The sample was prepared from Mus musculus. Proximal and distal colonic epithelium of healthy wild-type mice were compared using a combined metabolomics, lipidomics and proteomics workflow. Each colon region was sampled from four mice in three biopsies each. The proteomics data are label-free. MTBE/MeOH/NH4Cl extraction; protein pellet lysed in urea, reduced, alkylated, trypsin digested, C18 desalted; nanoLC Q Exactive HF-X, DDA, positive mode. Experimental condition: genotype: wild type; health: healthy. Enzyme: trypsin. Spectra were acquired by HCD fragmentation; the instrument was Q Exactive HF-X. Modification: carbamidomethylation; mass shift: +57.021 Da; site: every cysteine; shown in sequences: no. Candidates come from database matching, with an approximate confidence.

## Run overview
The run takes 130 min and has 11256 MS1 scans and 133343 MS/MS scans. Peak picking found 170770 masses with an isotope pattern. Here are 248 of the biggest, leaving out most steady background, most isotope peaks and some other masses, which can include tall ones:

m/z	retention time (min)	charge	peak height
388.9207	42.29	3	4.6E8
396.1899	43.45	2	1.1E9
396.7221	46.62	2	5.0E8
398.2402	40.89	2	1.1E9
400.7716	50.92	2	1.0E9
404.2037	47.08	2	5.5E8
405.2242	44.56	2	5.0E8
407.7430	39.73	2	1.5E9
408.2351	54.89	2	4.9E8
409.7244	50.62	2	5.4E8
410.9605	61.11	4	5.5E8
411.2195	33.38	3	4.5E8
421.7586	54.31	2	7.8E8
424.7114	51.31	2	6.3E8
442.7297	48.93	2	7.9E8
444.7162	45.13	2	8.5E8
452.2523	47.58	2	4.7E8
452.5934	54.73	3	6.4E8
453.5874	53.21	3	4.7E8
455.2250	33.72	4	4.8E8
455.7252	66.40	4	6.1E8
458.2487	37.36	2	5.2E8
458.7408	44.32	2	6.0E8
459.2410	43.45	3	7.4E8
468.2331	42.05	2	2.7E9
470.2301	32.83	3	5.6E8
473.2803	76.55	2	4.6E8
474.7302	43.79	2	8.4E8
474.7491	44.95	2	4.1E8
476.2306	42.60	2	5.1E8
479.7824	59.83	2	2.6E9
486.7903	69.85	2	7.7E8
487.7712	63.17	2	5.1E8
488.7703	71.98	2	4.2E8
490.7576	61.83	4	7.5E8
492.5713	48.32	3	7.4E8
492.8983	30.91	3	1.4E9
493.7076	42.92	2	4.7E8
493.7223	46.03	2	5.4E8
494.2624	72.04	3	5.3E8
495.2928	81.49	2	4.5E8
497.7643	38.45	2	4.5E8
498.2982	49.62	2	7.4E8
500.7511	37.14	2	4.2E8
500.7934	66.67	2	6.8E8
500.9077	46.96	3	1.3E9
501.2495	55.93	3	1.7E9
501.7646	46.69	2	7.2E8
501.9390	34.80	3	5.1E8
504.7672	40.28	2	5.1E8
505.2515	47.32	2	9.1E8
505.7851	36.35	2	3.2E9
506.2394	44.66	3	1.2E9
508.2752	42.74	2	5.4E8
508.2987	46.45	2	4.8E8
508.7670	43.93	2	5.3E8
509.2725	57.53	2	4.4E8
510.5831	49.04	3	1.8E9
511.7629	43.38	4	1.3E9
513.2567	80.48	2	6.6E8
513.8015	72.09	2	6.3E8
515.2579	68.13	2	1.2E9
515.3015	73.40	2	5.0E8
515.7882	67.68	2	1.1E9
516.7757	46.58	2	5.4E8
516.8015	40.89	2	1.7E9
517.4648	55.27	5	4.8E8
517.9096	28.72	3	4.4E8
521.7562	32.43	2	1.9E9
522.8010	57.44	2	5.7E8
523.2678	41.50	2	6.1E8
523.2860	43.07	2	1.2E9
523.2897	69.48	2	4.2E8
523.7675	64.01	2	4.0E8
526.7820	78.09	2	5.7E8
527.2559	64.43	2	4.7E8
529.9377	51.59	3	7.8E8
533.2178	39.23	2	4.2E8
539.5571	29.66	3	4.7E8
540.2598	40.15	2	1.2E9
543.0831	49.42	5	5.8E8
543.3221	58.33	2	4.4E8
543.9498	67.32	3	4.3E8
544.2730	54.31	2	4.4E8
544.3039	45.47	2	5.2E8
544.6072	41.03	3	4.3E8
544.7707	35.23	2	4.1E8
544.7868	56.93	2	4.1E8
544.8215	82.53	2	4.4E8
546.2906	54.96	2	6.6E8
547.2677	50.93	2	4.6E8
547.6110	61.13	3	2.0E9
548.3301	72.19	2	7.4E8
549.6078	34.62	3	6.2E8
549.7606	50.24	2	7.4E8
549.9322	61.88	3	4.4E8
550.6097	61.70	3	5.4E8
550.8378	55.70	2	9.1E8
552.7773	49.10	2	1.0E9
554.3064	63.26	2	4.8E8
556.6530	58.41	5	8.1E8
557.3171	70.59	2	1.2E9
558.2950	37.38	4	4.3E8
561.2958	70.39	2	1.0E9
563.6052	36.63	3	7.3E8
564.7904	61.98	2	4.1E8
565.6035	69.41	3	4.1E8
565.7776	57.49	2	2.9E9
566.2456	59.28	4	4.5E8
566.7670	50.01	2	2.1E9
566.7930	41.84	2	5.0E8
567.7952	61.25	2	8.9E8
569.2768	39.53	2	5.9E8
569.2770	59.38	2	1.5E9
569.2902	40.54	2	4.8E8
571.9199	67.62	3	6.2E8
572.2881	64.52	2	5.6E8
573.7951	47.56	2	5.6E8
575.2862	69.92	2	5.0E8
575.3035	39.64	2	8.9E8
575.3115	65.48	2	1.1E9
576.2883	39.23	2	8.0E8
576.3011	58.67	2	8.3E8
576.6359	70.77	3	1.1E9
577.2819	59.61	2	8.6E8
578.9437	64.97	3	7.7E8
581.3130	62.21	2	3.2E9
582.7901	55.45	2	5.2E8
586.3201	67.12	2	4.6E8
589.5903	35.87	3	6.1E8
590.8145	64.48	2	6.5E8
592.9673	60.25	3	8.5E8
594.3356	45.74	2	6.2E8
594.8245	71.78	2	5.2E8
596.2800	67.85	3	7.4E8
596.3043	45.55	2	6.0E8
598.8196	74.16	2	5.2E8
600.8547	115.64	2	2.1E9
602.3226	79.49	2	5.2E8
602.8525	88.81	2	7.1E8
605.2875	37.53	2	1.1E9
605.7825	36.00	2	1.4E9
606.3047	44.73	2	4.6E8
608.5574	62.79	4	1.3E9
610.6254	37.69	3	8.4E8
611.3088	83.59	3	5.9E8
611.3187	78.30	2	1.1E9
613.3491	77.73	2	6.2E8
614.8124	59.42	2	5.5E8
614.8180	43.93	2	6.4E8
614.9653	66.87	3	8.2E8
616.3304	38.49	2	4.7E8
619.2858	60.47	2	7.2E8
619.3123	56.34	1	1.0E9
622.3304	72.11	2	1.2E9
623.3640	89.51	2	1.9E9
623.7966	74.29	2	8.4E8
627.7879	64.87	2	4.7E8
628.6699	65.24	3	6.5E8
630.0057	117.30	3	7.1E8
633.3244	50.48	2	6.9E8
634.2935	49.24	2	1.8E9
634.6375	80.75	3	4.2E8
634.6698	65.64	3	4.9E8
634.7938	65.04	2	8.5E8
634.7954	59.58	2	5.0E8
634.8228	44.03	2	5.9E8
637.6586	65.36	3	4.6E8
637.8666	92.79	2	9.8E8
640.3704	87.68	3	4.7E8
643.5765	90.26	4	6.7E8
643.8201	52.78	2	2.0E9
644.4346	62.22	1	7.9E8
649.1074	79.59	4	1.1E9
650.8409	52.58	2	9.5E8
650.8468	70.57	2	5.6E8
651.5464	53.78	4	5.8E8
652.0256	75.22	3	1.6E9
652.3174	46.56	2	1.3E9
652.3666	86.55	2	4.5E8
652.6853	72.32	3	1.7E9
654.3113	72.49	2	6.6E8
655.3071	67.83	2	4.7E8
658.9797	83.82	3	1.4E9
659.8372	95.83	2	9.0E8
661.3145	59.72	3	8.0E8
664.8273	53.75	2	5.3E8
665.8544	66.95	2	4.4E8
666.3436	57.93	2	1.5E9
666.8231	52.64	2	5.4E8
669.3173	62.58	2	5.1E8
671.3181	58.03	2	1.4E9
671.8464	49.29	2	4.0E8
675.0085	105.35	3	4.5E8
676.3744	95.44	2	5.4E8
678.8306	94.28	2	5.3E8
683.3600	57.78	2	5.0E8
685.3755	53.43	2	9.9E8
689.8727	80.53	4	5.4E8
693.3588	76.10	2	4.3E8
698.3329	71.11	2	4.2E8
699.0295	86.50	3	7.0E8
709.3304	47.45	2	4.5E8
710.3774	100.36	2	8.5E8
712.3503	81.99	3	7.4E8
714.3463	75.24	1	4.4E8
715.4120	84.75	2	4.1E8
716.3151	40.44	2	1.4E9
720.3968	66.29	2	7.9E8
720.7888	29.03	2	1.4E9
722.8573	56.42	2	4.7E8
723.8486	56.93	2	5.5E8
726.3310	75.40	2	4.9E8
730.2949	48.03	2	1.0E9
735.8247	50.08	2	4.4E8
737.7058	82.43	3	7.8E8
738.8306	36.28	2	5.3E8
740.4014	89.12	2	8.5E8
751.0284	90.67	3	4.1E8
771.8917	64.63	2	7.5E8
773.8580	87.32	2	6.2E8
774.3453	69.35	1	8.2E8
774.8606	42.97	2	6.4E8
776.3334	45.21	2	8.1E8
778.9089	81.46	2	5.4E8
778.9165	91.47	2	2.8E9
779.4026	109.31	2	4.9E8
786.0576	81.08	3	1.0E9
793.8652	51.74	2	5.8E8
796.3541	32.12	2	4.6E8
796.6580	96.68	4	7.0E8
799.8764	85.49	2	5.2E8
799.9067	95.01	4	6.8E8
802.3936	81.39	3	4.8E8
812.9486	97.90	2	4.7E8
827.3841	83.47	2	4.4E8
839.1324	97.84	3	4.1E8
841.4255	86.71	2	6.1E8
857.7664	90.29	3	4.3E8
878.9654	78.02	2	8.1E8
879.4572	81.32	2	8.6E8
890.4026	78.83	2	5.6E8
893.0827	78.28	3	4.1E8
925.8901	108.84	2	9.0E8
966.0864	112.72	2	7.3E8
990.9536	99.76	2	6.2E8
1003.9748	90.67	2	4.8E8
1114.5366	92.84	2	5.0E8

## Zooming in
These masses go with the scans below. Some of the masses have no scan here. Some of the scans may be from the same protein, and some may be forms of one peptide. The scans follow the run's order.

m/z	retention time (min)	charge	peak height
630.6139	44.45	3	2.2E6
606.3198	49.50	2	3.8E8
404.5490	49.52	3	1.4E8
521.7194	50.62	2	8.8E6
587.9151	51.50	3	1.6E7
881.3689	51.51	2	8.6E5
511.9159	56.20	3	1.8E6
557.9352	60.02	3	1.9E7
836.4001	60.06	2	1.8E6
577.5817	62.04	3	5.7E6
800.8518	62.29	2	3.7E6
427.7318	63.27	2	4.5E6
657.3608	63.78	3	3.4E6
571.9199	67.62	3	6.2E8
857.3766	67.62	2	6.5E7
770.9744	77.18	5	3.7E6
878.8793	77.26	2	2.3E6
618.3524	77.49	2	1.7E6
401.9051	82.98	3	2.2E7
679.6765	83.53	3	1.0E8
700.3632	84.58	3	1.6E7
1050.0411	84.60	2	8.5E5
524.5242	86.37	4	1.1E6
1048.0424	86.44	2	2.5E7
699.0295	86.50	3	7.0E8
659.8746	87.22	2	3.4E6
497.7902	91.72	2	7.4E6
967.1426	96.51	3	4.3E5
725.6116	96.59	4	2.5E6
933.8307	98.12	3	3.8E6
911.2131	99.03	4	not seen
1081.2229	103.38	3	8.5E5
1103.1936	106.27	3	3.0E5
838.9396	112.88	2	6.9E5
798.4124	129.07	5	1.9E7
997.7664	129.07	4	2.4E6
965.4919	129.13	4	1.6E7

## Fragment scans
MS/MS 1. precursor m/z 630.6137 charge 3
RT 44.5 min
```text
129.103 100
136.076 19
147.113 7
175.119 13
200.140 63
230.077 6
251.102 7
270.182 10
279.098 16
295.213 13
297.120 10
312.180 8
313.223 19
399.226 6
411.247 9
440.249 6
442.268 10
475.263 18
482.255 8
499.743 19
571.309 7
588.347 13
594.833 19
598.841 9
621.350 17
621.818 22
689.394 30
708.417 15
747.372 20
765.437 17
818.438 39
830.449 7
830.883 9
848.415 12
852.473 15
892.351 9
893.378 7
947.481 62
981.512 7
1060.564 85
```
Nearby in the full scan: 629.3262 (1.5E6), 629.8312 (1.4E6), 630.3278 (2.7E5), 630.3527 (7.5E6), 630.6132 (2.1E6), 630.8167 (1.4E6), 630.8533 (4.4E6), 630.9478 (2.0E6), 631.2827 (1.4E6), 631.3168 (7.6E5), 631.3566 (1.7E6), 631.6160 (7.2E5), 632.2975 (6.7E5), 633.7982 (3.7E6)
Fragment matches:
y1-H2O	129.103
immonium Y	136.076
y1	147.113
b2	230.077
y7^2	499.743
y13^2	830.883
b8	892.351
Best match: NDGNYRGDPNW[+31.9898]FM[+15.9949]KK, outside chance, 30%; else NDGNYRGDP[+15.9949]NW[+31.9898]FMKK, outside chance, 5%
Protein: Transgelin (Tagln, P37804), if the peptide is right

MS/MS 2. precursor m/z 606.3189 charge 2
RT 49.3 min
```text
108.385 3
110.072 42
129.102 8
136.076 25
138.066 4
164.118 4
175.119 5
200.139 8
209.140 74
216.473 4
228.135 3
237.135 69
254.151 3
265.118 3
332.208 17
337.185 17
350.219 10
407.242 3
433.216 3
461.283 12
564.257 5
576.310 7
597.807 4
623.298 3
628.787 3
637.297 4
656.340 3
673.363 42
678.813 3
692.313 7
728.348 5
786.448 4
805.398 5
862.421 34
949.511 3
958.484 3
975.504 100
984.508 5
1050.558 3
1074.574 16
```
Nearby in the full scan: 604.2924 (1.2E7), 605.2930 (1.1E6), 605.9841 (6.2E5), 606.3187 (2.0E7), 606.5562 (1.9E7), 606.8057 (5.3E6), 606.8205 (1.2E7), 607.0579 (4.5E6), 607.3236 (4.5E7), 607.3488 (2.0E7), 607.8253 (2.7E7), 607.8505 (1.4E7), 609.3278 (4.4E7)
Fragment matches:
immonium H	110.072
y1	175.119
a2	209.140
b2	237.135
b3-H2O	332.208
b3	350.219
b4	407.242
y4	433.216
y5	564.257
p-NH3^2	597.807
y6	692.313
y7	805.398
y8	862.421
y9-NH3	958.484
y9	975.504
y10	1074.574
Best match: HVIGLQMGSNR, secure, 99%
Protein: Transgelin (Tagln, P37804)
Likely interfering peptide: ATVHDNKDGTYAVTYIPDKTGR [z=4] - y4 461.283, y5 576.310, y6 673.363, y7 786.448, y8 949.511, y9 1050.558

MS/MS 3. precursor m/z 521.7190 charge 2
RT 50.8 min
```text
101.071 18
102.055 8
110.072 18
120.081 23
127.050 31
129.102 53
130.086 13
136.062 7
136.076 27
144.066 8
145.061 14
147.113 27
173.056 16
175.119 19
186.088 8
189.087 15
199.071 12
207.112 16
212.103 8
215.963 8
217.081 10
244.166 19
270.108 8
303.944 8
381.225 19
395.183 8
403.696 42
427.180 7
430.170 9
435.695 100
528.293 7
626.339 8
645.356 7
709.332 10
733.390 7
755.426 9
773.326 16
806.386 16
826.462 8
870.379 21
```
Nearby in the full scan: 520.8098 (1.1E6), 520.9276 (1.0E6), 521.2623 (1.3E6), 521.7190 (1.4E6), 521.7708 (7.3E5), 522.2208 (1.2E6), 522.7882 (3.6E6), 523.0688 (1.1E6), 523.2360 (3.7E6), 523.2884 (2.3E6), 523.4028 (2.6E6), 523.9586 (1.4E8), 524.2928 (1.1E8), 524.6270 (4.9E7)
Fragment matches:
immonium F	120.081
y1-H2O	129.102
y1-NH3	130.086
a2	145.061
y1	147.113
b2	173.056
b3	270.108
y6-CH4SO^2	403.696
y6-NH3^2	427.180
internal PNW[+31.9898]	430.170
y6^2	435.695
y5-CH4SO	709.332
y5	773.326
y6-CH4SO	806.386
y6	870.379
Best match: GDPNW[+31.9898]FM[+15.9949]K, uncertain, 40%
Protein: Transgelin (Tagln, P37804), if the peptide is right

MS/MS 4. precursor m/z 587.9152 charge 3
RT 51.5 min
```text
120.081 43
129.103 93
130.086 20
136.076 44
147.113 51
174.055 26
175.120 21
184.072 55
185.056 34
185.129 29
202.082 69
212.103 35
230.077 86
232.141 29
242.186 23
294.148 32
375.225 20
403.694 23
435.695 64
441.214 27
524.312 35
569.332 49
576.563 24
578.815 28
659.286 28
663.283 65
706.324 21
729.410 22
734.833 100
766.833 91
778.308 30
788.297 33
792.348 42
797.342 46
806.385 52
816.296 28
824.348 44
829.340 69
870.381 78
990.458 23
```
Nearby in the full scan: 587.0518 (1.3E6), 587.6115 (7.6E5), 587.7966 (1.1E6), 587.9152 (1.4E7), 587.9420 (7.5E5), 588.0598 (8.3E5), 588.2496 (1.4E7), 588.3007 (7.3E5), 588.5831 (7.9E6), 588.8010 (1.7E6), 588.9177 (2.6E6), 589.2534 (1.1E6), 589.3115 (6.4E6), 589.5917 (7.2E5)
Fragment matches:
immonium F	120.081
y1-H2O	129.103
y1-NH3	130.086
immonium Y	136.076
y1	147.113
a2	202.082
b2	230.077
y2	294.148
y6-CH4SO^2	403.694
y6^2	435.695
y3	441.214
y4	659.286
y12-CH4SO^2	734.833
y12^2	766.833
y13-CH4SO^2	792.348
y6-CH4SO	806.385
y13^2	824.348
y6	870.381
Best match: NDGNYRGDPNW[+31.9898]FM[+15.9949]K, probable, 90%
Protein: Transgelin (Tagln, P37804)

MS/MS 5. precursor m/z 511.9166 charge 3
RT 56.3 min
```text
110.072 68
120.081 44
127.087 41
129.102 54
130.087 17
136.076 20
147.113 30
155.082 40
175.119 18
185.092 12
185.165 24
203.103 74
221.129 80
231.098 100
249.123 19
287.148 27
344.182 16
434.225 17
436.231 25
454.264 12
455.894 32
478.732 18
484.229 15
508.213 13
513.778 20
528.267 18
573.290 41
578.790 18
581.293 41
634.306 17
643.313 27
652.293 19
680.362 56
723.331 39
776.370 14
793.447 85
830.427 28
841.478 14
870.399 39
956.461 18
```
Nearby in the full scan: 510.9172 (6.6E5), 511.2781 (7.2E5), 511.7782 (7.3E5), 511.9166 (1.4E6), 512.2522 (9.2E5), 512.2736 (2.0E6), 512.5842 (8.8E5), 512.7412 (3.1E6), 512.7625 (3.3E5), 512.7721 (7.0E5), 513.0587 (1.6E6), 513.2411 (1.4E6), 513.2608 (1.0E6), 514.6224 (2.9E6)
Fragment matches:
immonium F	120.081
immonium Y	136.076
y1	175.119
a2	221.129
b2	249.123
y7^2	478.732
y9^2	578.790
y10-H2O^2	634.306
y10^2	643.313
y7	956.461
Best match: TFETVGQDKW[+3.9949]YR, outside chance, 35%
Protein: Medium-chain acyl-CoA ligase ACSF2, mitochondrial (Acsf2, Q8VCW8), if the peptide is right

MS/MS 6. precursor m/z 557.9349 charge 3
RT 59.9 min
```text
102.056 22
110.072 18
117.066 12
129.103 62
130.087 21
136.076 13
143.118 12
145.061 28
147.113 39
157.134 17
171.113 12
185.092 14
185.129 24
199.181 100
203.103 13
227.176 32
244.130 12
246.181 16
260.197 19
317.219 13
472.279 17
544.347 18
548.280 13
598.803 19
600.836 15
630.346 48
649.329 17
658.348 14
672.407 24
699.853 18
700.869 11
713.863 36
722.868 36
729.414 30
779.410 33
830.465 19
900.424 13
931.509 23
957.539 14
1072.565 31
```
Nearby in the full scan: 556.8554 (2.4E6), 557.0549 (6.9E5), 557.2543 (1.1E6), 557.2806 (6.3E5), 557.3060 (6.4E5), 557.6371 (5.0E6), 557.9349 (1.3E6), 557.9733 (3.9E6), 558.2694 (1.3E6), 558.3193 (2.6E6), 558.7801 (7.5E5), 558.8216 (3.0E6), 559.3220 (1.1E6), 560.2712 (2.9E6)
Fragment matches:
immonium E	102.056
a2	117.066
y1-H2O	129.103
y1-NH3	130.087
b2	145.061
y1	147.113
y9^2	548.280
y10^2	598.803
y11^2	649.329
y12^2	699.853
Best match: SGETTTAEEIKAFCK, probable, 90%
Protein: Medium-chain acyl-CoA ligase ACSF2, mitochondrial (Acsf2, Q8VCW8)
Likely interfering peptide: LATTVSAPDLK [z=2] - b2 185.129, y2 260.197, y4 472.279, y6 630.346, y7 729.414, y8 830.465, y9 931.509

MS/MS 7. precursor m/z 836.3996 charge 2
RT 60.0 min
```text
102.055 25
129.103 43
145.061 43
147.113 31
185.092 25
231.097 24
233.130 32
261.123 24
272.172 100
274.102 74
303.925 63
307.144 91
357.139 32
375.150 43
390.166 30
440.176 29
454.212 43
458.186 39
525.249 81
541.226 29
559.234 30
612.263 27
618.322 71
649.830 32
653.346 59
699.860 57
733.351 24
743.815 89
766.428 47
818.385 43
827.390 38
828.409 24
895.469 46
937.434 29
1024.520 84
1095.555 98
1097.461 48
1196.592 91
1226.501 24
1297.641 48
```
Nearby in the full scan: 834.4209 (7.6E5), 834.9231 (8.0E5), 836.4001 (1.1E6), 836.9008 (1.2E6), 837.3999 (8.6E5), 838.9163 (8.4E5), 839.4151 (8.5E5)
Same neutral mass as scan 6, in a different charge state and at about the same time. The peaks in common include scan 6's b2, y1 and y12^2.
Fragment matches:
immonium E	102.055
y1-H2O	129.103
b2	145.061
y1	147.113
internal ET	231.097
b3	274.102
y2	307.144
b4-H2O	357.139
b4	375.150
y3	454.212
b5-H2O	458.186
y4	525.249
b6-H2O	559.234
y5	653.346
y12^2	699.860
y6	766.428
p-H2O^2	827.390
y7	895.469
y8	1024.520
y9	1095.555
y10	1196.592
y11	1297.641
Best match: SGETTTAEEIKAFCK, secure, 99%
Protein: Medium-chain acyl-CoA ligase ACSF2, mitochondrial (Acsf2, Q8VCW8)

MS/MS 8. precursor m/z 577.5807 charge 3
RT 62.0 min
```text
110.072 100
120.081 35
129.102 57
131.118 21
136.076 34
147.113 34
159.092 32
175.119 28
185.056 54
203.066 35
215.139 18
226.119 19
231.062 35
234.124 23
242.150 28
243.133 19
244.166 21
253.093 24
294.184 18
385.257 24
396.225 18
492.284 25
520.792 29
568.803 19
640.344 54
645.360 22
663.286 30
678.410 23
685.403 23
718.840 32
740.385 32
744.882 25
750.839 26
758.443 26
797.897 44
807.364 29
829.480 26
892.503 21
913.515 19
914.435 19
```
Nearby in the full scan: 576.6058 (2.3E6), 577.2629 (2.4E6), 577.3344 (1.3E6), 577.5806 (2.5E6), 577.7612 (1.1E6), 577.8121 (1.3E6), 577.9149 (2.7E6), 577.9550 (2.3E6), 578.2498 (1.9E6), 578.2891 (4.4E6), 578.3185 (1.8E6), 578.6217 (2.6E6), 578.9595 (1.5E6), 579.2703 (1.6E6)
Fragment matches: none made
Best match: none found

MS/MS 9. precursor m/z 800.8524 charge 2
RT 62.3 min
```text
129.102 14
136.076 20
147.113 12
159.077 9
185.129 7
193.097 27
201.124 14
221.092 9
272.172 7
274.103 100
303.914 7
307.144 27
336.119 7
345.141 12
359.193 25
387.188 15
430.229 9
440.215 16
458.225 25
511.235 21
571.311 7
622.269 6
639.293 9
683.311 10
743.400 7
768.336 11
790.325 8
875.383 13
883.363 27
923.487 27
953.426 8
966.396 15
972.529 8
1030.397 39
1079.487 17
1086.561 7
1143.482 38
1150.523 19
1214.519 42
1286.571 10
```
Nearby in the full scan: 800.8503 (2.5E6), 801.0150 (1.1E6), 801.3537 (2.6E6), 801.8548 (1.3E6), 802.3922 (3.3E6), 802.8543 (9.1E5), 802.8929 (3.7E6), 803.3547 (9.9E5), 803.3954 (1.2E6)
Fragment matches:
y1-H2O	129.102
y1	147.113
b2	159.077
internal IA	185.129
b3	274.103
y2	307.144
a4	359.193
b4	387.188
a5	430.229
b5-H2O	440.215
b5	458.225
y4	511.235
b6	571.311
y5-NH3	622.269
y5	639.293
y6	768.336
y7	883.363
y8-CH4SO	966.396
y8	1030.397
y9-CH4SO	1079.487
y9	1143.482
y10-CH4SO	1150.523
y10	1214.519
Best match: TGDIALM[+15.9949]DEQGFCK, secure, 99%
Protein: Medium-chain acyl-CoA ligase ACSF2, mitochondrial (Acsf2, Q8VCW8)

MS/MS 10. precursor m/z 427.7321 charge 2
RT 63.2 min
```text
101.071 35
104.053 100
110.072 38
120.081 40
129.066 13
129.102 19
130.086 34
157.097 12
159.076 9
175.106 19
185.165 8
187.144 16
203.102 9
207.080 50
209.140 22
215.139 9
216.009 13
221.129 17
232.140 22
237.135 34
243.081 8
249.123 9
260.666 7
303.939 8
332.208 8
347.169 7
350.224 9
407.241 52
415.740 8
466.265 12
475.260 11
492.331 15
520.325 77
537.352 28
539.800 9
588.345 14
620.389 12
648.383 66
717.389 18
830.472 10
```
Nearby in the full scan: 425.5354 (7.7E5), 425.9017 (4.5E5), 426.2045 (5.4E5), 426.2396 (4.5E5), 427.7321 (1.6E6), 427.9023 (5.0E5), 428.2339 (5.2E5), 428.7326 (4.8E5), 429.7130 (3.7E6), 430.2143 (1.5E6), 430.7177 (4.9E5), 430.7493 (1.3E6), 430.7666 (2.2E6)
Compared with scan 2, the neutral mass is about 357.17 Da lighter. The peaks in common include scan 2's b2 and b4. Moved by the same mass: scan 2's y5 to 207.080 (y2 here).
Fragment matches:
immonium Q	101.071
immonium M	104.053
immonium H	110.072
y2	207.080
a2	209.140
b2	237.135
b5^2	260.666
b3-H2O	332.208
b4	407.241
a5	492.331
b5	520.325
a6	620.389
b6	648.383
Best match: HVIGLQMG, secure, 99%
Protein: Transgelin (Tagln, P37804)

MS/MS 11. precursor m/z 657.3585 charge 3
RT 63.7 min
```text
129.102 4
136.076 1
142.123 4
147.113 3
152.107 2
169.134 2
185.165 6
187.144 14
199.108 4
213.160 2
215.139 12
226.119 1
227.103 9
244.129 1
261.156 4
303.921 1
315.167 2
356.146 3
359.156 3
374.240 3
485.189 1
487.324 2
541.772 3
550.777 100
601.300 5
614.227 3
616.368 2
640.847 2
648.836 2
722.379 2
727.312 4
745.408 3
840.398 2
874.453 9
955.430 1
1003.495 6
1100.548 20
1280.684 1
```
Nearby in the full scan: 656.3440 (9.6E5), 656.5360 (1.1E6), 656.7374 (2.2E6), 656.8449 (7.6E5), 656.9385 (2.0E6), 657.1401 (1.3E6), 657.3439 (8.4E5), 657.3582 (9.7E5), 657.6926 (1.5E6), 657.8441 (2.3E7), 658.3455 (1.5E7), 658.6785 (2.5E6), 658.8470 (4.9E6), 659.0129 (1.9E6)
Fragment matches:
immonium Y	136.076
a2	185.165
b2	213.160
y3	359.156
y12^2	640.847
y13^2	722.379
y12	1280.684
Best match: LVNSLYPEGSKPVKVPEN, uncertain, 60%
Protein: Transgelin (Tagln, P37804), if the peptide is right

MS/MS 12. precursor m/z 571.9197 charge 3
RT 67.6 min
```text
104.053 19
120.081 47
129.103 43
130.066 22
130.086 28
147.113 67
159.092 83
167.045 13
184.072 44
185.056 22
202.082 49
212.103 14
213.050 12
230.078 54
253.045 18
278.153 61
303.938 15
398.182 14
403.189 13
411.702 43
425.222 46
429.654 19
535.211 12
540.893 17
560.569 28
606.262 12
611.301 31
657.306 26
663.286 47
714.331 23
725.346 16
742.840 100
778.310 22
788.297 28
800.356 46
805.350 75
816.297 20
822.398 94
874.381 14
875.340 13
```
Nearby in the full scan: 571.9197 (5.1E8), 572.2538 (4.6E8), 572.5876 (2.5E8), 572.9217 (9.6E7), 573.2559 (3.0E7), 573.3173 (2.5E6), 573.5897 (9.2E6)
Against scan 4, the neutral mass is about 47.99 Da lighter. Shared peaks include scan 4's b2 and y1. Moved by the same mass, divided by the ion's charge: that scan's y4 to 611.301, y6 to 822.398, y6^2 to 411.702, y12^2 to 742.840, y13^2 to 800.356.
Fragment matches:
immonium M	104.053
immonium F	120.081
y1-H2O	129.103
y1-NH3	130.086
y1	147.113
immonium W	159.092
a2	202.082
internal PN	212.103
b2-NH3	213.050
b2	230.078
y2	278.153
internal PNW	398.182
y6-NH3^2	403.189
y6^2	411.702
y3	425.222
y4	611.301
y10^2	657.306
y11^2	714.331
y5	725.346
y12^2	742.840
y13^2	800.356
y6	822.398
Best match: NDGNYRGDPNWFMK, secure, 99%
Protein: Transgelin (Tagln, P37804)

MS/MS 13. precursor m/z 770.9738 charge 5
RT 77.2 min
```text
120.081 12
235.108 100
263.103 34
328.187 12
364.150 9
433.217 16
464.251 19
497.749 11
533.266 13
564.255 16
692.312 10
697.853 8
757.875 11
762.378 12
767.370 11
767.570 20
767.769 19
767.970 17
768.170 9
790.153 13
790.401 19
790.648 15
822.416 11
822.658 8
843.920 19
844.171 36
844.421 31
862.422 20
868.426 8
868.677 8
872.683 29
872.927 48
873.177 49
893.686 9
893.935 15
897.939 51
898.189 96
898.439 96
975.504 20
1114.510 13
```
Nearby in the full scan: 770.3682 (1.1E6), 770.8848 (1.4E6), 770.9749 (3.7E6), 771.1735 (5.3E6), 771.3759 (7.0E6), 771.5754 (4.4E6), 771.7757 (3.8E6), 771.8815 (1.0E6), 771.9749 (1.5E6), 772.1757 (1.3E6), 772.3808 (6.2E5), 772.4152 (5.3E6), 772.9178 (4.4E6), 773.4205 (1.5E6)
Fragment matches: none made
Best match: not identified

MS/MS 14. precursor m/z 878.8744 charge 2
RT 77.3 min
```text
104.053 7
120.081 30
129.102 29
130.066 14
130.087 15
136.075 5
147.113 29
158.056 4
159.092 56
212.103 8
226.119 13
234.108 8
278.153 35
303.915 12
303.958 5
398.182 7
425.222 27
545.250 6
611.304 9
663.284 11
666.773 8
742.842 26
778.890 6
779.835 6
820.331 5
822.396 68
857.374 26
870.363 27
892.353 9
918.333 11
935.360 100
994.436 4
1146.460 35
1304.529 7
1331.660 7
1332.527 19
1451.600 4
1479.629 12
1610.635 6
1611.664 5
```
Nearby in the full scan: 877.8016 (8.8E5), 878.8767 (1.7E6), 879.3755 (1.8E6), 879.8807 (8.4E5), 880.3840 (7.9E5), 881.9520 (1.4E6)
Relative to scan 12, this peptide measures about 43.00 Da heavier. The peaks in common include scan 12's y1, y2, y3, y4, y6 and y12^2.
Fragment matches:
immonium M	104.053
immonium F	120.081
y1-H2O	129.102
y1-NH3	130.087
immonium Y	136.075
y1	147.113
b1	158.056
immonium W	159.092
internal PN	212.103
y2	278.153
internal PNW	398.182
y3	425.222
internal PNWF	545.250
y4	611.304
b11^2	666.773
y12^2	742.842
b7	820.331
y6	822.396
p-NH3^2	870.363
b8-NH3	918.333
b8	935.360
y8	994.436
b10	1146.460
b11	1332.527
b13	1610.635
Best match: [+43.0058]-NDGNYRGDPNWFMK, probable, 90%
Protein: Transgelin (Tagln, P37804)

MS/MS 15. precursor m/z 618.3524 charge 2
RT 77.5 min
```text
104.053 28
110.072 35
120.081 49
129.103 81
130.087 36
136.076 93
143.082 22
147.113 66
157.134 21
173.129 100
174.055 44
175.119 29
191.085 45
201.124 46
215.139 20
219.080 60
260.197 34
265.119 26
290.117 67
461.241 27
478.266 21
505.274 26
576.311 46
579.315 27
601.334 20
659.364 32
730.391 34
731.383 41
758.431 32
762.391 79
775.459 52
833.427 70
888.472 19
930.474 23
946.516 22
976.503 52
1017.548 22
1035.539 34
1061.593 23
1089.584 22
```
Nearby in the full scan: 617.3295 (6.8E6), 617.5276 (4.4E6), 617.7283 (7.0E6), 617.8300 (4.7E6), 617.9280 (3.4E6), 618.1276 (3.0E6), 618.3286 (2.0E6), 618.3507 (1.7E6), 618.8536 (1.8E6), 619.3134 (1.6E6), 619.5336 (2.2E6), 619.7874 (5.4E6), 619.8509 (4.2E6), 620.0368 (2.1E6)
Fragment matches:
immonium F	120.081
y1-H2O	129.103
y1-NH3	130.087
y1	147.113
y2	260.197
y3-NH3	461.241
y3	478.266
b6	659.364
b7	758.431
b8	976.503
a9	1061.593
b9	1089.584
Best match: GRLGFQVW[+31.9898]LK, uncertain, 40%
Protein: Transgelin (Tagln, P37804), if the peptide is right

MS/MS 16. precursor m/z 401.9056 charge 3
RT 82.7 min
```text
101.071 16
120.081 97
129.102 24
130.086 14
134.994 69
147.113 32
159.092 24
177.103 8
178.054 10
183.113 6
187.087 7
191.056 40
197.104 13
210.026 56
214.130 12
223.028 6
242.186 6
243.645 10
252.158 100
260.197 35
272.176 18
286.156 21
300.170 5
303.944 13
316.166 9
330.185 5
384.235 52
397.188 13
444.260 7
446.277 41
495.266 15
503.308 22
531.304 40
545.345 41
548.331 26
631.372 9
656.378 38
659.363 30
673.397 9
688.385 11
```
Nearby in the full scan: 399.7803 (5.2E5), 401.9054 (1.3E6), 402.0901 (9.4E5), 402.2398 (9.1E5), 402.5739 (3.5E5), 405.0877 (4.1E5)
Fragment matches:
immonium Q	101.071
immonium F	120.081
y1-H2O	129.102
y1-NH3	130.086
y1	147.113
immonium W	159.092
b2-NH3	197.104
b2	214.130
y2-H2O	242.186
y2	260.197
internal WL-CO	272.176
internal VW	286.156
internal WL	300.170
b6^2	330.185
b4	384.235
y3	446.277
a5	503.308
b5	531.304
y4	545.345
a6	631.372
y5-NH3	656.378
b6	659.363
y5	673.397
Best match: GRLGFQVWLK, secure, 99%
Protein: Transgelin (Tagln, P37804)

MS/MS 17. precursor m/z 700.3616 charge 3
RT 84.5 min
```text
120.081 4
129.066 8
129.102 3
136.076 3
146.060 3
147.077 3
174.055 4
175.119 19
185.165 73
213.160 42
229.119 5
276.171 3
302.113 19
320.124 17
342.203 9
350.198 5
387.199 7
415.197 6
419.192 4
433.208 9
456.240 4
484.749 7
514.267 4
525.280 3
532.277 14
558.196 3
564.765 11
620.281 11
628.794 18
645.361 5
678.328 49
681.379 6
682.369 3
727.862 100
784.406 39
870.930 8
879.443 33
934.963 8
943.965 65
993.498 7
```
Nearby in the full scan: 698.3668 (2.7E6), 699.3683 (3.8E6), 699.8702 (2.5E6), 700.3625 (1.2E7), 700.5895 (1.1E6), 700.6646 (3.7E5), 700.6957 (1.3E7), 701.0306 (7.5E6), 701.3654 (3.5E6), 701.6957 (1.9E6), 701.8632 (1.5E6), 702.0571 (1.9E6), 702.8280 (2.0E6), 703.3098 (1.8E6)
Fragment matches:
y1	175.119
a2	185.165
b2	213.160
internal VE	229.119
internal EW[+3.9949]-H2O	302.113
internal EW[+3.9949]	320.124
b3	342.203
y6^2	350.198
y3	387.199
internal EW[+3.9949]I-H2O	415.197
internal VEW[+3.9949]	419.192
internal EW[+3.9949]I	433.208
y8^2	456.240
y9^2	484.749
b4-H2O	514.267
internal PDVGR	525.280
b4	532.277
y10^2	564.765
y11-NH3^2	620.281
y11^2	628.794
b5	645.361
y12^2	678.328
y6-H2O	681.379
y6-NH3	682.369
y13^2	727.862
y14^2	784.406
y15-NH3^2	870.930
y15^2	879.443
y16-H2O^2	934.963
y16^2	943.965
y17^2	993.498
Best match: LVEW[+3.9949]IVVQCGPDVGRPDR, probable, 90%
Protein: Transgelin (Tagln, P37804)

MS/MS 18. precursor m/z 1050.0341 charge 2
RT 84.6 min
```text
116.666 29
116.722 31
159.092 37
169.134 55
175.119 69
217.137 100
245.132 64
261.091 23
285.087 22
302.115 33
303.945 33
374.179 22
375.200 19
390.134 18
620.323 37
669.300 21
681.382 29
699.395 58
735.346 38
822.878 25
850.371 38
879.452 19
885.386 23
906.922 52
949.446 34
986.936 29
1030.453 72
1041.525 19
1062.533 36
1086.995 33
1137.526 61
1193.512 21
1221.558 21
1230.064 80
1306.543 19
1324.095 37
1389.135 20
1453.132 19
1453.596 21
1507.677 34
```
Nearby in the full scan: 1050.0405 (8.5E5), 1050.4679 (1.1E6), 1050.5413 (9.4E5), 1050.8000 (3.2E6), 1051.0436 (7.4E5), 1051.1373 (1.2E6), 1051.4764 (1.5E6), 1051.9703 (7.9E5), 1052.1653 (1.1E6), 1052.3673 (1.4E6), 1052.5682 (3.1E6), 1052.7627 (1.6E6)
Fragment matches:
immonium W	159.092
y1	175.119
y6-H2O	681.382
y6	699.395
y15^2	879.452
p-NH3^2	1041.525
Best match: LVEW[+3.9949]IVVQCGPDVGRPDR, outside chance, 35%
Protein: Transgelin (Tagln, P37804), if the peptide is right

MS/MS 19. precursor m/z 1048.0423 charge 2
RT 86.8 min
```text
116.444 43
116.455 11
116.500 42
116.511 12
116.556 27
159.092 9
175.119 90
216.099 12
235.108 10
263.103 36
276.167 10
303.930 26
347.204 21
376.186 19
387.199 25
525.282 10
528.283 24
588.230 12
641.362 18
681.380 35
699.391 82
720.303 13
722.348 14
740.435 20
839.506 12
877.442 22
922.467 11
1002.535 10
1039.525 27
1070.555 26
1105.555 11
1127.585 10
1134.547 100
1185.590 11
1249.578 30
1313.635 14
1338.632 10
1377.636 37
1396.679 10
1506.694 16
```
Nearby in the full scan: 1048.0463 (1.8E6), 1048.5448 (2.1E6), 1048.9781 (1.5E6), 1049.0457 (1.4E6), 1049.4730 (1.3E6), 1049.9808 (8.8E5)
Compared with scan 17, the neutral mass is about 3.99 Da lighter. Recurring here: scan 17's y1 and y3. Moved by the same mass, divided by the ion's charge: that scan's b4 to 528.283, b5 to 641.362, y15^2 to 877.442.
Fragment matches:
immonium W	159.092
y1	175.119
y3	387.199
internal PDVGR	525.282
b4	528.283
b5	641.362
y6-H2O	681.380
y6	699.391
b6	740.435
b7	839.506
y15^2	877.442
p-NH3^2	1039.525
b9	1127.585
y12-NH3	1338.632
b12	1396.679
Best match: LVEWIVVQCGPDVGRPDR, secure, 99%
Protein: Transgelin (Tagln, P37804)
Likely interfering peptide: DFLSQEGADPDSIEM[+15.9949]VATR [z=2] - b2 263.103, y2 276.167, y3 347.204, b3 376.186, y6 722.348, y8 922.467, y10 1134.547, y11 1249.578, y13 1377.636

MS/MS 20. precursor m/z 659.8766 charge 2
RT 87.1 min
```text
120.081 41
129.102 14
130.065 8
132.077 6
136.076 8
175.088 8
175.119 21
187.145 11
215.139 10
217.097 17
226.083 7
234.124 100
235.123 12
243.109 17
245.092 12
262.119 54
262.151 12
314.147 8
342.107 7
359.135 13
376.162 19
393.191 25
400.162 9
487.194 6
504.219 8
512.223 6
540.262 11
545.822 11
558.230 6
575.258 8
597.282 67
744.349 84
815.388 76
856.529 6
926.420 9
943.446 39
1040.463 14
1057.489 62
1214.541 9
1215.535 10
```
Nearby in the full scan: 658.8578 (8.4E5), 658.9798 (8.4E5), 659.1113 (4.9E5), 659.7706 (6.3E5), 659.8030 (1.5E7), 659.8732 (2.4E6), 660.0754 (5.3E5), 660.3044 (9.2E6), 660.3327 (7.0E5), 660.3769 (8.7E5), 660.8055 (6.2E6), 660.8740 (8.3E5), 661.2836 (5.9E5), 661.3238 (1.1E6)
Fragment matches:
y1	175.119
y9^2	545.822
y7	856.529
Best match: LDPHLVLDQLR, outside chance, 20%; else TLMALGSLAVTKN, outside chance, 15%
Protein: Myosin-9 (Myh9, Q8VDD5) (or a close relative), if the peptide is right

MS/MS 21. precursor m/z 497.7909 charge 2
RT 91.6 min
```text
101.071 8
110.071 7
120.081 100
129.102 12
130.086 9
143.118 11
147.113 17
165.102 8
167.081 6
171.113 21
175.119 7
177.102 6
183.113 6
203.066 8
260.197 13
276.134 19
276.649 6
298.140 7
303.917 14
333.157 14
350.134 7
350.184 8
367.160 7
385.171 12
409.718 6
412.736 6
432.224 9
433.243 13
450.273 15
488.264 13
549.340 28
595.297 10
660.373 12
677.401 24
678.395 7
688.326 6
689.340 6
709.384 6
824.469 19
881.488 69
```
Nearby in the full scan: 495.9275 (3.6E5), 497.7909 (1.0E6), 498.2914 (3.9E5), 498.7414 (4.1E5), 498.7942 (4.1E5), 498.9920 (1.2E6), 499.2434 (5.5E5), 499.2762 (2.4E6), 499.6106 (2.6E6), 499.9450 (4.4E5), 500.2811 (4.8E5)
Fragment matches:
immonium Q	101.071
immonium F	120.081
y1-H2O	129.102
y1-NH3	130.086
a2	143.118
y1	147.113
b2	171.113
y2	260.197
internal FQ	276.134
internal GFQ	333.157
y6^2	412.736
internal GFQV	432.224
y3-NH3	433.243
y3	450.273
y4	549.340
y5-NH3	660.373
y5	677.401
y6	824.469
y7	881.488
Best match: LGFQVW[+3.9949]LK, probable, 90%
Protein: Transgelin (Tagln, P37804)

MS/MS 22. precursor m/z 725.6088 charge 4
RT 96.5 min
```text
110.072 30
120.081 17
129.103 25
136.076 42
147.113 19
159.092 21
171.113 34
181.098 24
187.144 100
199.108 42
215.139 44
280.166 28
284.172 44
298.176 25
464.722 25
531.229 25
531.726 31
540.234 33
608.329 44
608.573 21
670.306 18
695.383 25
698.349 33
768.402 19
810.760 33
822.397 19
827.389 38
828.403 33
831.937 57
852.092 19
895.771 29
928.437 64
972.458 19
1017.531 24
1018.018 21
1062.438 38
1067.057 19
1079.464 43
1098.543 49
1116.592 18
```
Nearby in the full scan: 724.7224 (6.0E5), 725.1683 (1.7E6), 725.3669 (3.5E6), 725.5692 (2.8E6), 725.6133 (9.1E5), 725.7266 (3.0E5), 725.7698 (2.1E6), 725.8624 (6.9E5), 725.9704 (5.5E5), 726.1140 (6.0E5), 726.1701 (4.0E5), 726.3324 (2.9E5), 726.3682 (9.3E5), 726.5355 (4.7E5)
Fragment matches:
immonium F	120.081
y1-H2O	129.103
immonium Y	136.076
y1	147.113
immonium W	159.092
a2	187.144
b2	215.139
y6	822.397
y22^3	828.403
y23^3	852.092
y24^3	895.771
Best match: TLMALGSLAVTKNDGNYRGDPNWFMK, uncertain, 60%
Protein: Transgelin (Tagln, P37804), if the peptide is right

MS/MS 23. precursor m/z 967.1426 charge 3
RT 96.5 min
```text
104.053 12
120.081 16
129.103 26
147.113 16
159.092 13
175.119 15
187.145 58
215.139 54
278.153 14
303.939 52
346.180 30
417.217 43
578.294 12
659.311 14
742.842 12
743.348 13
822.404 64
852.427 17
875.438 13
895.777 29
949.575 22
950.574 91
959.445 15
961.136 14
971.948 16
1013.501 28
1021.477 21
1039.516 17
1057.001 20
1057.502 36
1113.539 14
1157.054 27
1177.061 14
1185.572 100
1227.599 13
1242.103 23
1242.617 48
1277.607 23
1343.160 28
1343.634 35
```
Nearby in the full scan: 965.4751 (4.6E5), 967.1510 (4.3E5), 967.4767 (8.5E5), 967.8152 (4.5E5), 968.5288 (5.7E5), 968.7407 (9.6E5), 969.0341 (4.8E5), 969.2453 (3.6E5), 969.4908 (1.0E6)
Against scan 12, this peptide measures about 1185.67 Da heavier. Shared peaks include scan 12's y1, y2, y6 and y12^2.
Fragment matches:
immonium M	104.053
immonium F	120.081
y1-H2O	129.103
y1	147.113
immonium W	159.092
a2	187.145
b2	215.139
y2	278.153
b3	346.180
b4	417.217
y12^2	742.842
y12^2 13C	743.348
y6	822.404
b17^2	875.438
p-H2O^3	961.136
y16^2	971.948
y17^2	1021.477
b20^2	1039.516
y18^2	1057.001
y18^2 13C	1057.502
y19^2	1113.539
y20^2	1157.054
y21-NH3^2	1177.061
y21^2	1185.572
y22^2	1242.103
y23^2	1277.607
y24^2	1343.160
Best match: TLMALGSLAVTKNDGNYRGDPNWFMK, secure, 99%
Protein: Transgelin (Tagln, P37804)

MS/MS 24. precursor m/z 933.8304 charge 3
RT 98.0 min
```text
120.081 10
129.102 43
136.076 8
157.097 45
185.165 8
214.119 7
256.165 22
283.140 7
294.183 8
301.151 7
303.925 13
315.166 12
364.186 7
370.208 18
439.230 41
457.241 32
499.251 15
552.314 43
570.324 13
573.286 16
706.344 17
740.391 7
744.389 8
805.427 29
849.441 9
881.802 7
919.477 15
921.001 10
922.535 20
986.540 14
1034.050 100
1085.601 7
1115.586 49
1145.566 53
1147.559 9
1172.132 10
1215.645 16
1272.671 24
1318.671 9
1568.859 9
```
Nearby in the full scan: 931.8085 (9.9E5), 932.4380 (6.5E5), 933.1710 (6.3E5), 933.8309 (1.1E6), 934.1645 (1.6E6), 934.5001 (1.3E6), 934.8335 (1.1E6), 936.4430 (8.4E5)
Fragment matches:
immonium F	120.081
a1	129.102
immonium Y	136.076
b1	157.097
internal VN	214.119
b2	256.165
internal VNS-H2O	283.140
y2	294.183
internal VNS	301.151
internal NSL	315.166
internal SLY	364.186
b3	370.208
b4-H2O	439.230
b4	457.241
internal PEGSK	499.251
b5-H2O	552.314
b5	570.324
y10^2	573.286
y7	805.427
y24^3	881.802
y8	919.477
y17^2	921.001
y19^2	1034.050
y20^2	1115.586
y10	1145.566
y21^2	1172.132
y22^2	1215.645
y23^2	1272.671
b24-NH3^2	1318.671
y14	1568.859
Best match: [+43.0058]-LVNSLYPEGSKPVKVPENPPSMVFK, probable, 90%
Protein: Transgelin (Tagln, P37804)

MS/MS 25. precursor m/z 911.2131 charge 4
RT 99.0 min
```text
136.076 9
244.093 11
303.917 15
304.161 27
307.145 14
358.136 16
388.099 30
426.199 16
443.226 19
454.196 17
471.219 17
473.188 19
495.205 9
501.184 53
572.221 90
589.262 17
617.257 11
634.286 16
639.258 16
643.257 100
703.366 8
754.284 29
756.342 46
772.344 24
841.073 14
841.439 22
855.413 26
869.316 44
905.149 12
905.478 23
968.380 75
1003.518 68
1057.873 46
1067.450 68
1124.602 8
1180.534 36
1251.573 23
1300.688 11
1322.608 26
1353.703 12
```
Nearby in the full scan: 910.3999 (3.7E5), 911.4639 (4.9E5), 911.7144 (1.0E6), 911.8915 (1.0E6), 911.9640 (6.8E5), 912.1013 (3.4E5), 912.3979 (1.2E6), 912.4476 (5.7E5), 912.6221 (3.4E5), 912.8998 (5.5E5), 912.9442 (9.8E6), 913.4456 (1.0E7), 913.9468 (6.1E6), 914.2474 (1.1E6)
Fragment matches:
immonium Y	136.076
b3	244.093
y2	304.161
b4	358.136
a5	443.226
b5-NH3	454.196
b5	471.219
b6-NH3	617.257
b6	634.286
y6	703.366
y15^2	841.439
y26^3	1003.518
y27^3	1057.873
Best match: GGENIYPAELEDFFLKHPQVQEAQVVGVKDER, uncertain, 60%
Protein: Medium-chain acyl-CoA ligase ACSF2, mitochondrial (Acsf2, Q8VCW8), if the peptide is right

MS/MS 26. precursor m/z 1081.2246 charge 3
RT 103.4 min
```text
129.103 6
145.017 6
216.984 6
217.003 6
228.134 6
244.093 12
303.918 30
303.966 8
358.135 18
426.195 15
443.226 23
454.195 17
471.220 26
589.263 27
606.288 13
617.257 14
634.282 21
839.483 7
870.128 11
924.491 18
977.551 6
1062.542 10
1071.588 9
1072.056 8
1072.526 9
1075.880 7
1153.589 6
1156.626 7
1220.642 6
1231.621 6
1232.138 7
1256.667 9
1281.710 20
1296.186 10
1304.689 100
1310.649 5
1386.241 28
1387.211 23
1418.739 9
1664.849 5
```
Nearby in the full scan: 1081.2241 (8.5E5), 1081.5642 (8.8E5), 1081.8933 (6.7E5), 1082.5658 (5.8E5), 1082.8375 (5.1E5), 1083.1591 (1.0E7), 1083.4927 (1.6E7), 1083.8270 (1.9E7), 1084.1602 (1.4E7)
Fragment matches:
y1-H2O	129.103
internal NI	228.134
b3	244.093
b4	358.135
a5	443.226
b5-NH3	454.195
b5	471.220
a6	606.288
b6-NH3	617.257
b6	634.282
y17^2	977.551
y21^2	1220.642
y12	1281.710
y23-NH3^2	1296.186
y23^2	1304.689
Best match: GGENIYPAELEDFFLKHPQVQEAQVVGVK, probable, 90%
Protein: Medium-chain acyl-CoA ligase ACSF2, mitochondrial (Acsf2, Q8VCW8)

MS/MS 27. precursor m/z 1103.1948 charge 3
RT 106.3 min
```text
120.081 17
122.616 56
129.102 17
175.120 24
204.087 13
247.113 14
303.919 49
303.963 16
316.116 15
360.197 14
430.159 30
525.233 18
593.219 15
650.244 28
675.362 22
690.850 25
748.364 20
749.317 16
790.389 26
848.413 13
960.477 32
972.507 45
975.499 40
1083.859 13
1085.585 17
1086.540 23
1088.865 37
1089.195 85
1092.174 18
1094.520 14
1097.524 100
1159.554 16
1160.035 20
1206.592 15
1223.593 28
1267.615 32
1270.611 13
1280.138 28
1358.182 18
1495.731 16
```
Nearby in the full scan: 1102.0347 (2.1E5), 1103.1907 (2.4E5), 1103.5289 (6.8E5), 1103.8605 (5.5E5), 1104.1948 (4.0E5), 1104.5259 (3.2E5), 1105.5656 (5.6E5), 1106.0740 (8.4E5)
Fragment matches:
immonium F	120.081
y1	175.120
internal AED	316.116
b4	430.159
b5	593.219
b6	650.244
y6	675.362
y12^2	690.850
y13^2	748.364
b7	749.317
y7	790.389
y15^2	848.413
y9	975.499
y10-H2O	1086.540
p-NH3^3	1097.524
y20^2	1159.554
y21^2	1223.593
y11	1267.615
y22^2	1280.138
y24^2	1358.182
y13	1495.731
Best match: [+43.0058]-AAEDYGVIKTDMFQTVDLYEGKDMAAVQR, favoured, 80%
Protein: Transgelin (Tagln, P37804), if the peptide is right

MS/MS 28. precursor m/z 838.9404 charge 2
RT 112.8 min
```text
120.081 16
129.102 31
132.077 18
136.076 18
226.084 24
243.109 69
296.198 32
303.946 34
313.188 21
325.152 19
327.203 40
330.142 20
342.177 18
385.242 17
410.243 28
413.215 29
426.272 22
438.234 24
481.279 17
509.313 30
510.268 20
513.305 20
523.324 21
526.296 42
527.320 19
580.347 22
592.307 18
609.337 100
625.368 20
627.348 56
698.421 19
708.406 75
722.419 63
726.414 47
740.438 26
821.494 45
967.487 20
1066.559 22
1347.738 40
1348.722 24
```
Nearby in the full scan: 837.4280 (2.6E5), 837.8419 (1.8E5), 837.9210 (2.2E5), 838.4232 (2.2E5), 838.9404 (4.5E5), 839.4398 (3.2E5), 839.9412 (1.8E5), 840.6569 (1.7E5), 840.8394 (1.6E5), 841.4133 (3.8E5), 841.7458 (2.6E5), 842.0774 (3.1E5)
Fragment matches:
immonium F	120.081
y1-H2O	129.102
b2-NH3	226.084
b2	243.109
b3	330.142
b9	967.487
y9	1066.559
y12	1347.738
Best match: NQSPAIVQEFLTAMK, probable, 90%
Protein: DNA-directed RNA polymerase III subunit RPC9 (Crcp, O35427)

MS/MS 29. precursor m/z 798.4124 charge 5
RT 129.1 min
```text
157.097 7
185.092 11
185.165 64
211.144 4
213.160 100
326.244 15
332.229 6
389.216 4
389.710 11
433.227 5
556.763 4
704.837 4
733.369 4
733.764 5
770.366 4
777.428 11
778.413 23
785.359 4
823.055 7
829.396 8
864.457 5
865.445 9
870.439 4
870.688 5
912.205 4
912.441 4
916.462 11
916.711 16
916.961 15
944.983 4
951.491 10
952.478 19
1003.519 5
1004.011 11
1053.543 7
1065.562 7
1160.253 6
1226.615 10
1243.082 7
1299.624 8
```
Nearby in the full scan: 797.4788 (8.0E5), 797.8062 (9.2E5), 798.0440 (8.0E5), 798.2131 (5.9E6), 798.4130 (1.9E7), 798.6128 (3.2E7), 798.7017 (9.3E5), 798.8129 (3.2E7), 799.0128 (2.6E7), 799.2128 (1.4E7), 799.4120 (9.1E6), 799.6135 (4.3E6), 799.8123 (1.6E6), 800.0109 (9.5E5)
Fragment matches:
internal VG	157.097
internal PS	185.092
a2	185.165
internal LP	211.144
b2	213.160
b3	326.244
y3	332.229
y7^2	389.710
y8^2	433.227
y35^5	733.369
y7	778.413
y8	865.445
y18-H2O^2	951.491
y9	952.478
y19^2	1004.011
y20^2	1053.543
y10	1065.562
y33^3	1160.253
y24^2	1226.615
Best match: LVLPSPLYHCLGSVGGTMVSMMHGATLLLSSPSFN[+0.9840]GKK, probable, 85%
Protein: Medium-chain acyl-CoA ligase ACSF2, mitochondrial (Acsf2, Q8VCW8)

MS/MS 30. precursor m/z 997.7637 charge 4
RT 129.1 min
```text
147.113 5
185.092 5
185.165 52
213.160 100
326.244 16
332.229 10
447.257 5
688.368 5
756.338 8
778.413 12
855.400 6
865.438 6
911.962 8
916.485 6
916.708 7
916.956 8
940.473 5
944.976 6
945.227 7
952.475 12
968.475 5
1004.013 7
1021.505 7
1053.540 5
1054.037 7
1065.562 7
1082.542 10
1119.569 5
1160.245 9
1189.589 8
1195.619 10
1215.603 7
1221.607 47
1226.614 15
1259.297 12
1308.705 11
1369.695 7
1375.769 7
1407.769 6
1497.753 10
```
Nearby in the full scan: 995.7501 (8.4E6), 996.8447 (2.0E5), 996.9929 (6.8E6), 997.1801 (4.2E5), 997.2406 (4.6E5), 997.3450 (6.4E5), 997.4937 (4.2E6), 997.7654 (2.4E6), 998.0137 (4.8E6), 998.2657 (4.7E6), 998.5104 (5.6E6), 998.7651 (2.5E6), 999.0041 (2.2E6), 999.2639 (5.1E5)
The same neutral mass as scan 29, in a different charge state and at about the same time. Recurring here: scan 29's y7, y8, y9, y10, y19^2, y20^2, y24^2 and y33^3.
Fragment matches:
y1	147.113
internal PS	185.092
a2	185.165
b2	213.160
b3	326.244
y3	332.229
y4	447.257
y13-NH3^2	688.368
y7	778.413
y8	865.438
y9	952.475
y19^2	1004.013
y20^2	1053.540
y20^2 13C	1054.037
y10	1065.562
y33^3	1160.245
y23-NH3^2	1189.589
y35^3	1221.607
y24^2	1226.614
y36^3	1259.297
y13-NH3	1375.769
Best match: LVLPSPLYHCLGSVGGTMVSMMHGATLLLSSPSFN[+0.9840]GKK, probable, 90%
Protein: Medium-chain acyl-CoA ligase ACSF2, mitochondrial (Acsf2, Q8VCW8)

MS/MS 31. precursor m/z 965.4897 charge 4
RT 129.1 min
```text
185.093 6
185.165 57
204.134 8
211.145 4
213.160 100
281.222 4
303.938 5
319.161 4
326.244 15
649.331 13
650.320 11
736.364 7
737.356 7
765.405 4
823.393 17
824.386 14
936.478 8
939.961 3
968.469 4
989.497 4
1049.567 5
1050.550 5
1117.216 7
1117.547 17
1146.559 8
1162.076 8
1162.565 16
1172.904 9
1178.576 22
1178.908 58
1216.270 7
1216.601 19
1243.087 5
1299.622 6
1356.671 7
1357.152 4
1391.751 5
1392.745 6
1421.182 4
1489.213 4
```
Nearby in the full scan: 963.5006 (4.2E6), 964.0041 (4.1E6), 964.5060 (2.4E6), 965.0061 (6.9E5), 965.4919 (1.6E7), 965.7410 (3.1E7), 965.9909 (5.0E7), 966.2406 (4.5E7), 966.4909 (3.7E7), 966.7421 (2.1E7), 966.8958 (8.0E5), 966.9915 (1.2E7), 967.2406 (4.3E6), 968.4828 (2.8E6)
Relative to scan 29, this peptide measures about 129.10 Da lighter. Recurring here: that scan's b2 and b3. Shifted by that mass, divided by the ion's charge: that scan's y7 to 649.331 (y6 here), y8 to 736.364 (y7 here), y9 to 823.393 (y8 here), y10 to 936.478 (y9 here), y24^2 to 1162.076 (y23^2 here).
Fragment matches:
internal PS	185.093
a2	185.165
y2	204.134
internal LP	211.145
b2	213.160
b3	326.244
y6	649.331
y7	736.364
y8	823.393
y9	936.478
y10	1049.567
y32^3	1117.216
y32^3 13C	1117.547
y23^2	1162.076
y34^3	1178.576
y34^3 13C	1178.908
y35^3	1216.270
y35^3 13C	1216.601
y14	1391.751
y14 13C	1392.745
Best match: LVLPSPLYHCLGSVGGTMVSMMHGATLLLSSPSFNGK, probable, 90%
Protein: Medium-chain acyl-CoA ligase ACSF2, mitochondrial (Acsf2, Q8VCW8)

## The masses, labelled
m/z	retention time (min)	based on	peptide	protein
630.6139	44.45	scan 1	NDGNYRGDPNW[+31.9898]FM[+15.9949]KK (only a guess)	Tagln, if the peptide is right
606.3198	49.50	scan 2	HVIGLQMGSNR	Tagln
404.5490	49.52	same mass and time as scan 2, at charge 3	HVIGLQMGSNR	Tagln
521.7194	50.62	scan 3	GDPNW[+31.9898]FM[+15.9949]K (only a guess)	Tagln, if the peptide is right
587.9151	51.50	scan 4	NDGNYRGDPNW[+31.9898]FM[+15.9949]K	Tagln
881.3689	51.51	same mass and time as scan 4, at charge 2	NDGNYRGDPNW[+31.9898]FM[+15.9949]K	Tagln
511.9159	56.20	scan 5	TFETVGQDKW[+3.9949]YR (only a guess)	Acsf2, if the peptide is right
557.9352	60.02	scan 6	SGETTTAEEIKAFCK	Acsf2
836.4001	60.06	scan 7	SGETTTAEEIKAFCK	Acsf2
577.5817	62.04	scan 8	unknown	-
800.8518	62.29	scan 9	TGDIALM[+15.9949]DEQGFCK	Acsf2
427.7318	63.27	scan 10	HVIGLQMG	Tagln
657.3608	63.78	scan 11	LVNSLYPEGSKPVKVPEN (uncertain)	Tagln, if the peptide is right
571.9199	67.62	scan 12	NDGNYRGDPNWFMK	Tagln
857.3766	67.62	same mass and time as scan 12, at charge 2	NDGNYRGDPNWFMK	Tagln
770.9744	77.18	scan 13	unknown	-
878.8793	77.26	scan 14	[+43.0058]-NDGNYRGDPNWFMK	Tagln
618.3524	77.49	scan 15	GRLGFQVW[+31.9898]LK (only a guess)	Tagln, if the peptide is right
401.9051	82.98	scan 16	GRLGFQVWLK	Tagln
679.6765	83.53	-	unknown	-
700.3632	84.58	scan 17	LVEW[+3.9949]IVVQCGPDVGRPDR	Tagln
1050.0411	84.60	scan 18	LVEW[+3.9949]IVVQCGPDVGRPDR (only a guess)	Tagln, if the peptide is right
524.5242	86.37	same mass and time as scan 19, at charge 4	LVEWIVVQCGPDVGRPDR	Tagln
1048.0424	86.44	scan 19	LVEWIVVQCGPDVGRPDR	Tagln
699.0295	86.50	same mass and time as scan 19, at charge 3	LVEWIVVQCGPDVGRPDR	Tagln
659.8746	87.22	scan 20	LDPHLVLDQLR (only a guess)	Myh9 (or a close relative), if the peptide is right
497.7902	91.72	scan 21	LGFQVW[+3.9949]LK	Tagln
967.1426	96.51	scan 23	TLMALGSLAVTKNDGNYRGDPNWFMK	Tagln
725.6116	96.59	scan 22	TLMALGSLAVTKNDGNYRGDPNWFMK (uncertain)	Tagln, if the peptide is right
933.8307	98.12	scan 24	[+43.0058]-LVNSLYPEGSKPVKVPENPPSMVFK	Tagln
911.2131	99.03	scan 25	GGENIYPAELEDFFLKHPQVQEAQVVGVKDER (uncertain)	Acsf2, if the peptide is right
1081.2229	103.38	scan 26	GGENIYPAELEDFFLKHPQVQEAQVVGVK	Acsf2
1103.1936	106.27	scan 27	[+43.0058]-AAEDYGVIKTDMFQTVDLYEGKDMAAVQR (uncertain)	Tagln, if the peptide is right
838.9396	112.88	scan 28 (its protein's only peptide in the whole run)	NQSPAIVQEFLTAMK	Crcp (rests on one peptide)
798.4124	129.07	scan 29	LVLPSPLYHCLGSVGGTMVSMMHGATLLLSSPSFN[+0.9840]GKK	Acsf2
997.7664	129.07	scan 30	LVLPSPLYHCLGSVGGTMVSMMHGATLLLSSPSFN[+0.9840]GKK	Acsf2
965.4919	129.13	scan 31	LVLPSPLYHCLGSVGGTMVSMMHGATLLLSSPSFNGK	Acsf2

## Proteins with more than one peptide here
- Scans 2, 4, 10, 12, 14, 16, 17, 19, 21, 23 and 24: 8 peptides of Transgelin (Tagln, P37804). These scans cover residues 30-57, 65-89, 129-154 and 173-183 of its 201 residues. Scans 1, 3, 11, 15, 18, 22 and 27 may belong here too.
- Scans 6, 7, 9, 26, 29, 30 and 31: 5 peptides of Medium-chain acyl-CoA ligase ACSF2, mitochondrial (Acsf2, Q8VCW8). These scans cover residues 303-340, 491-504, 516-544 and 560-574 of its 615 residues. Scans 5 and 25 may belong here too.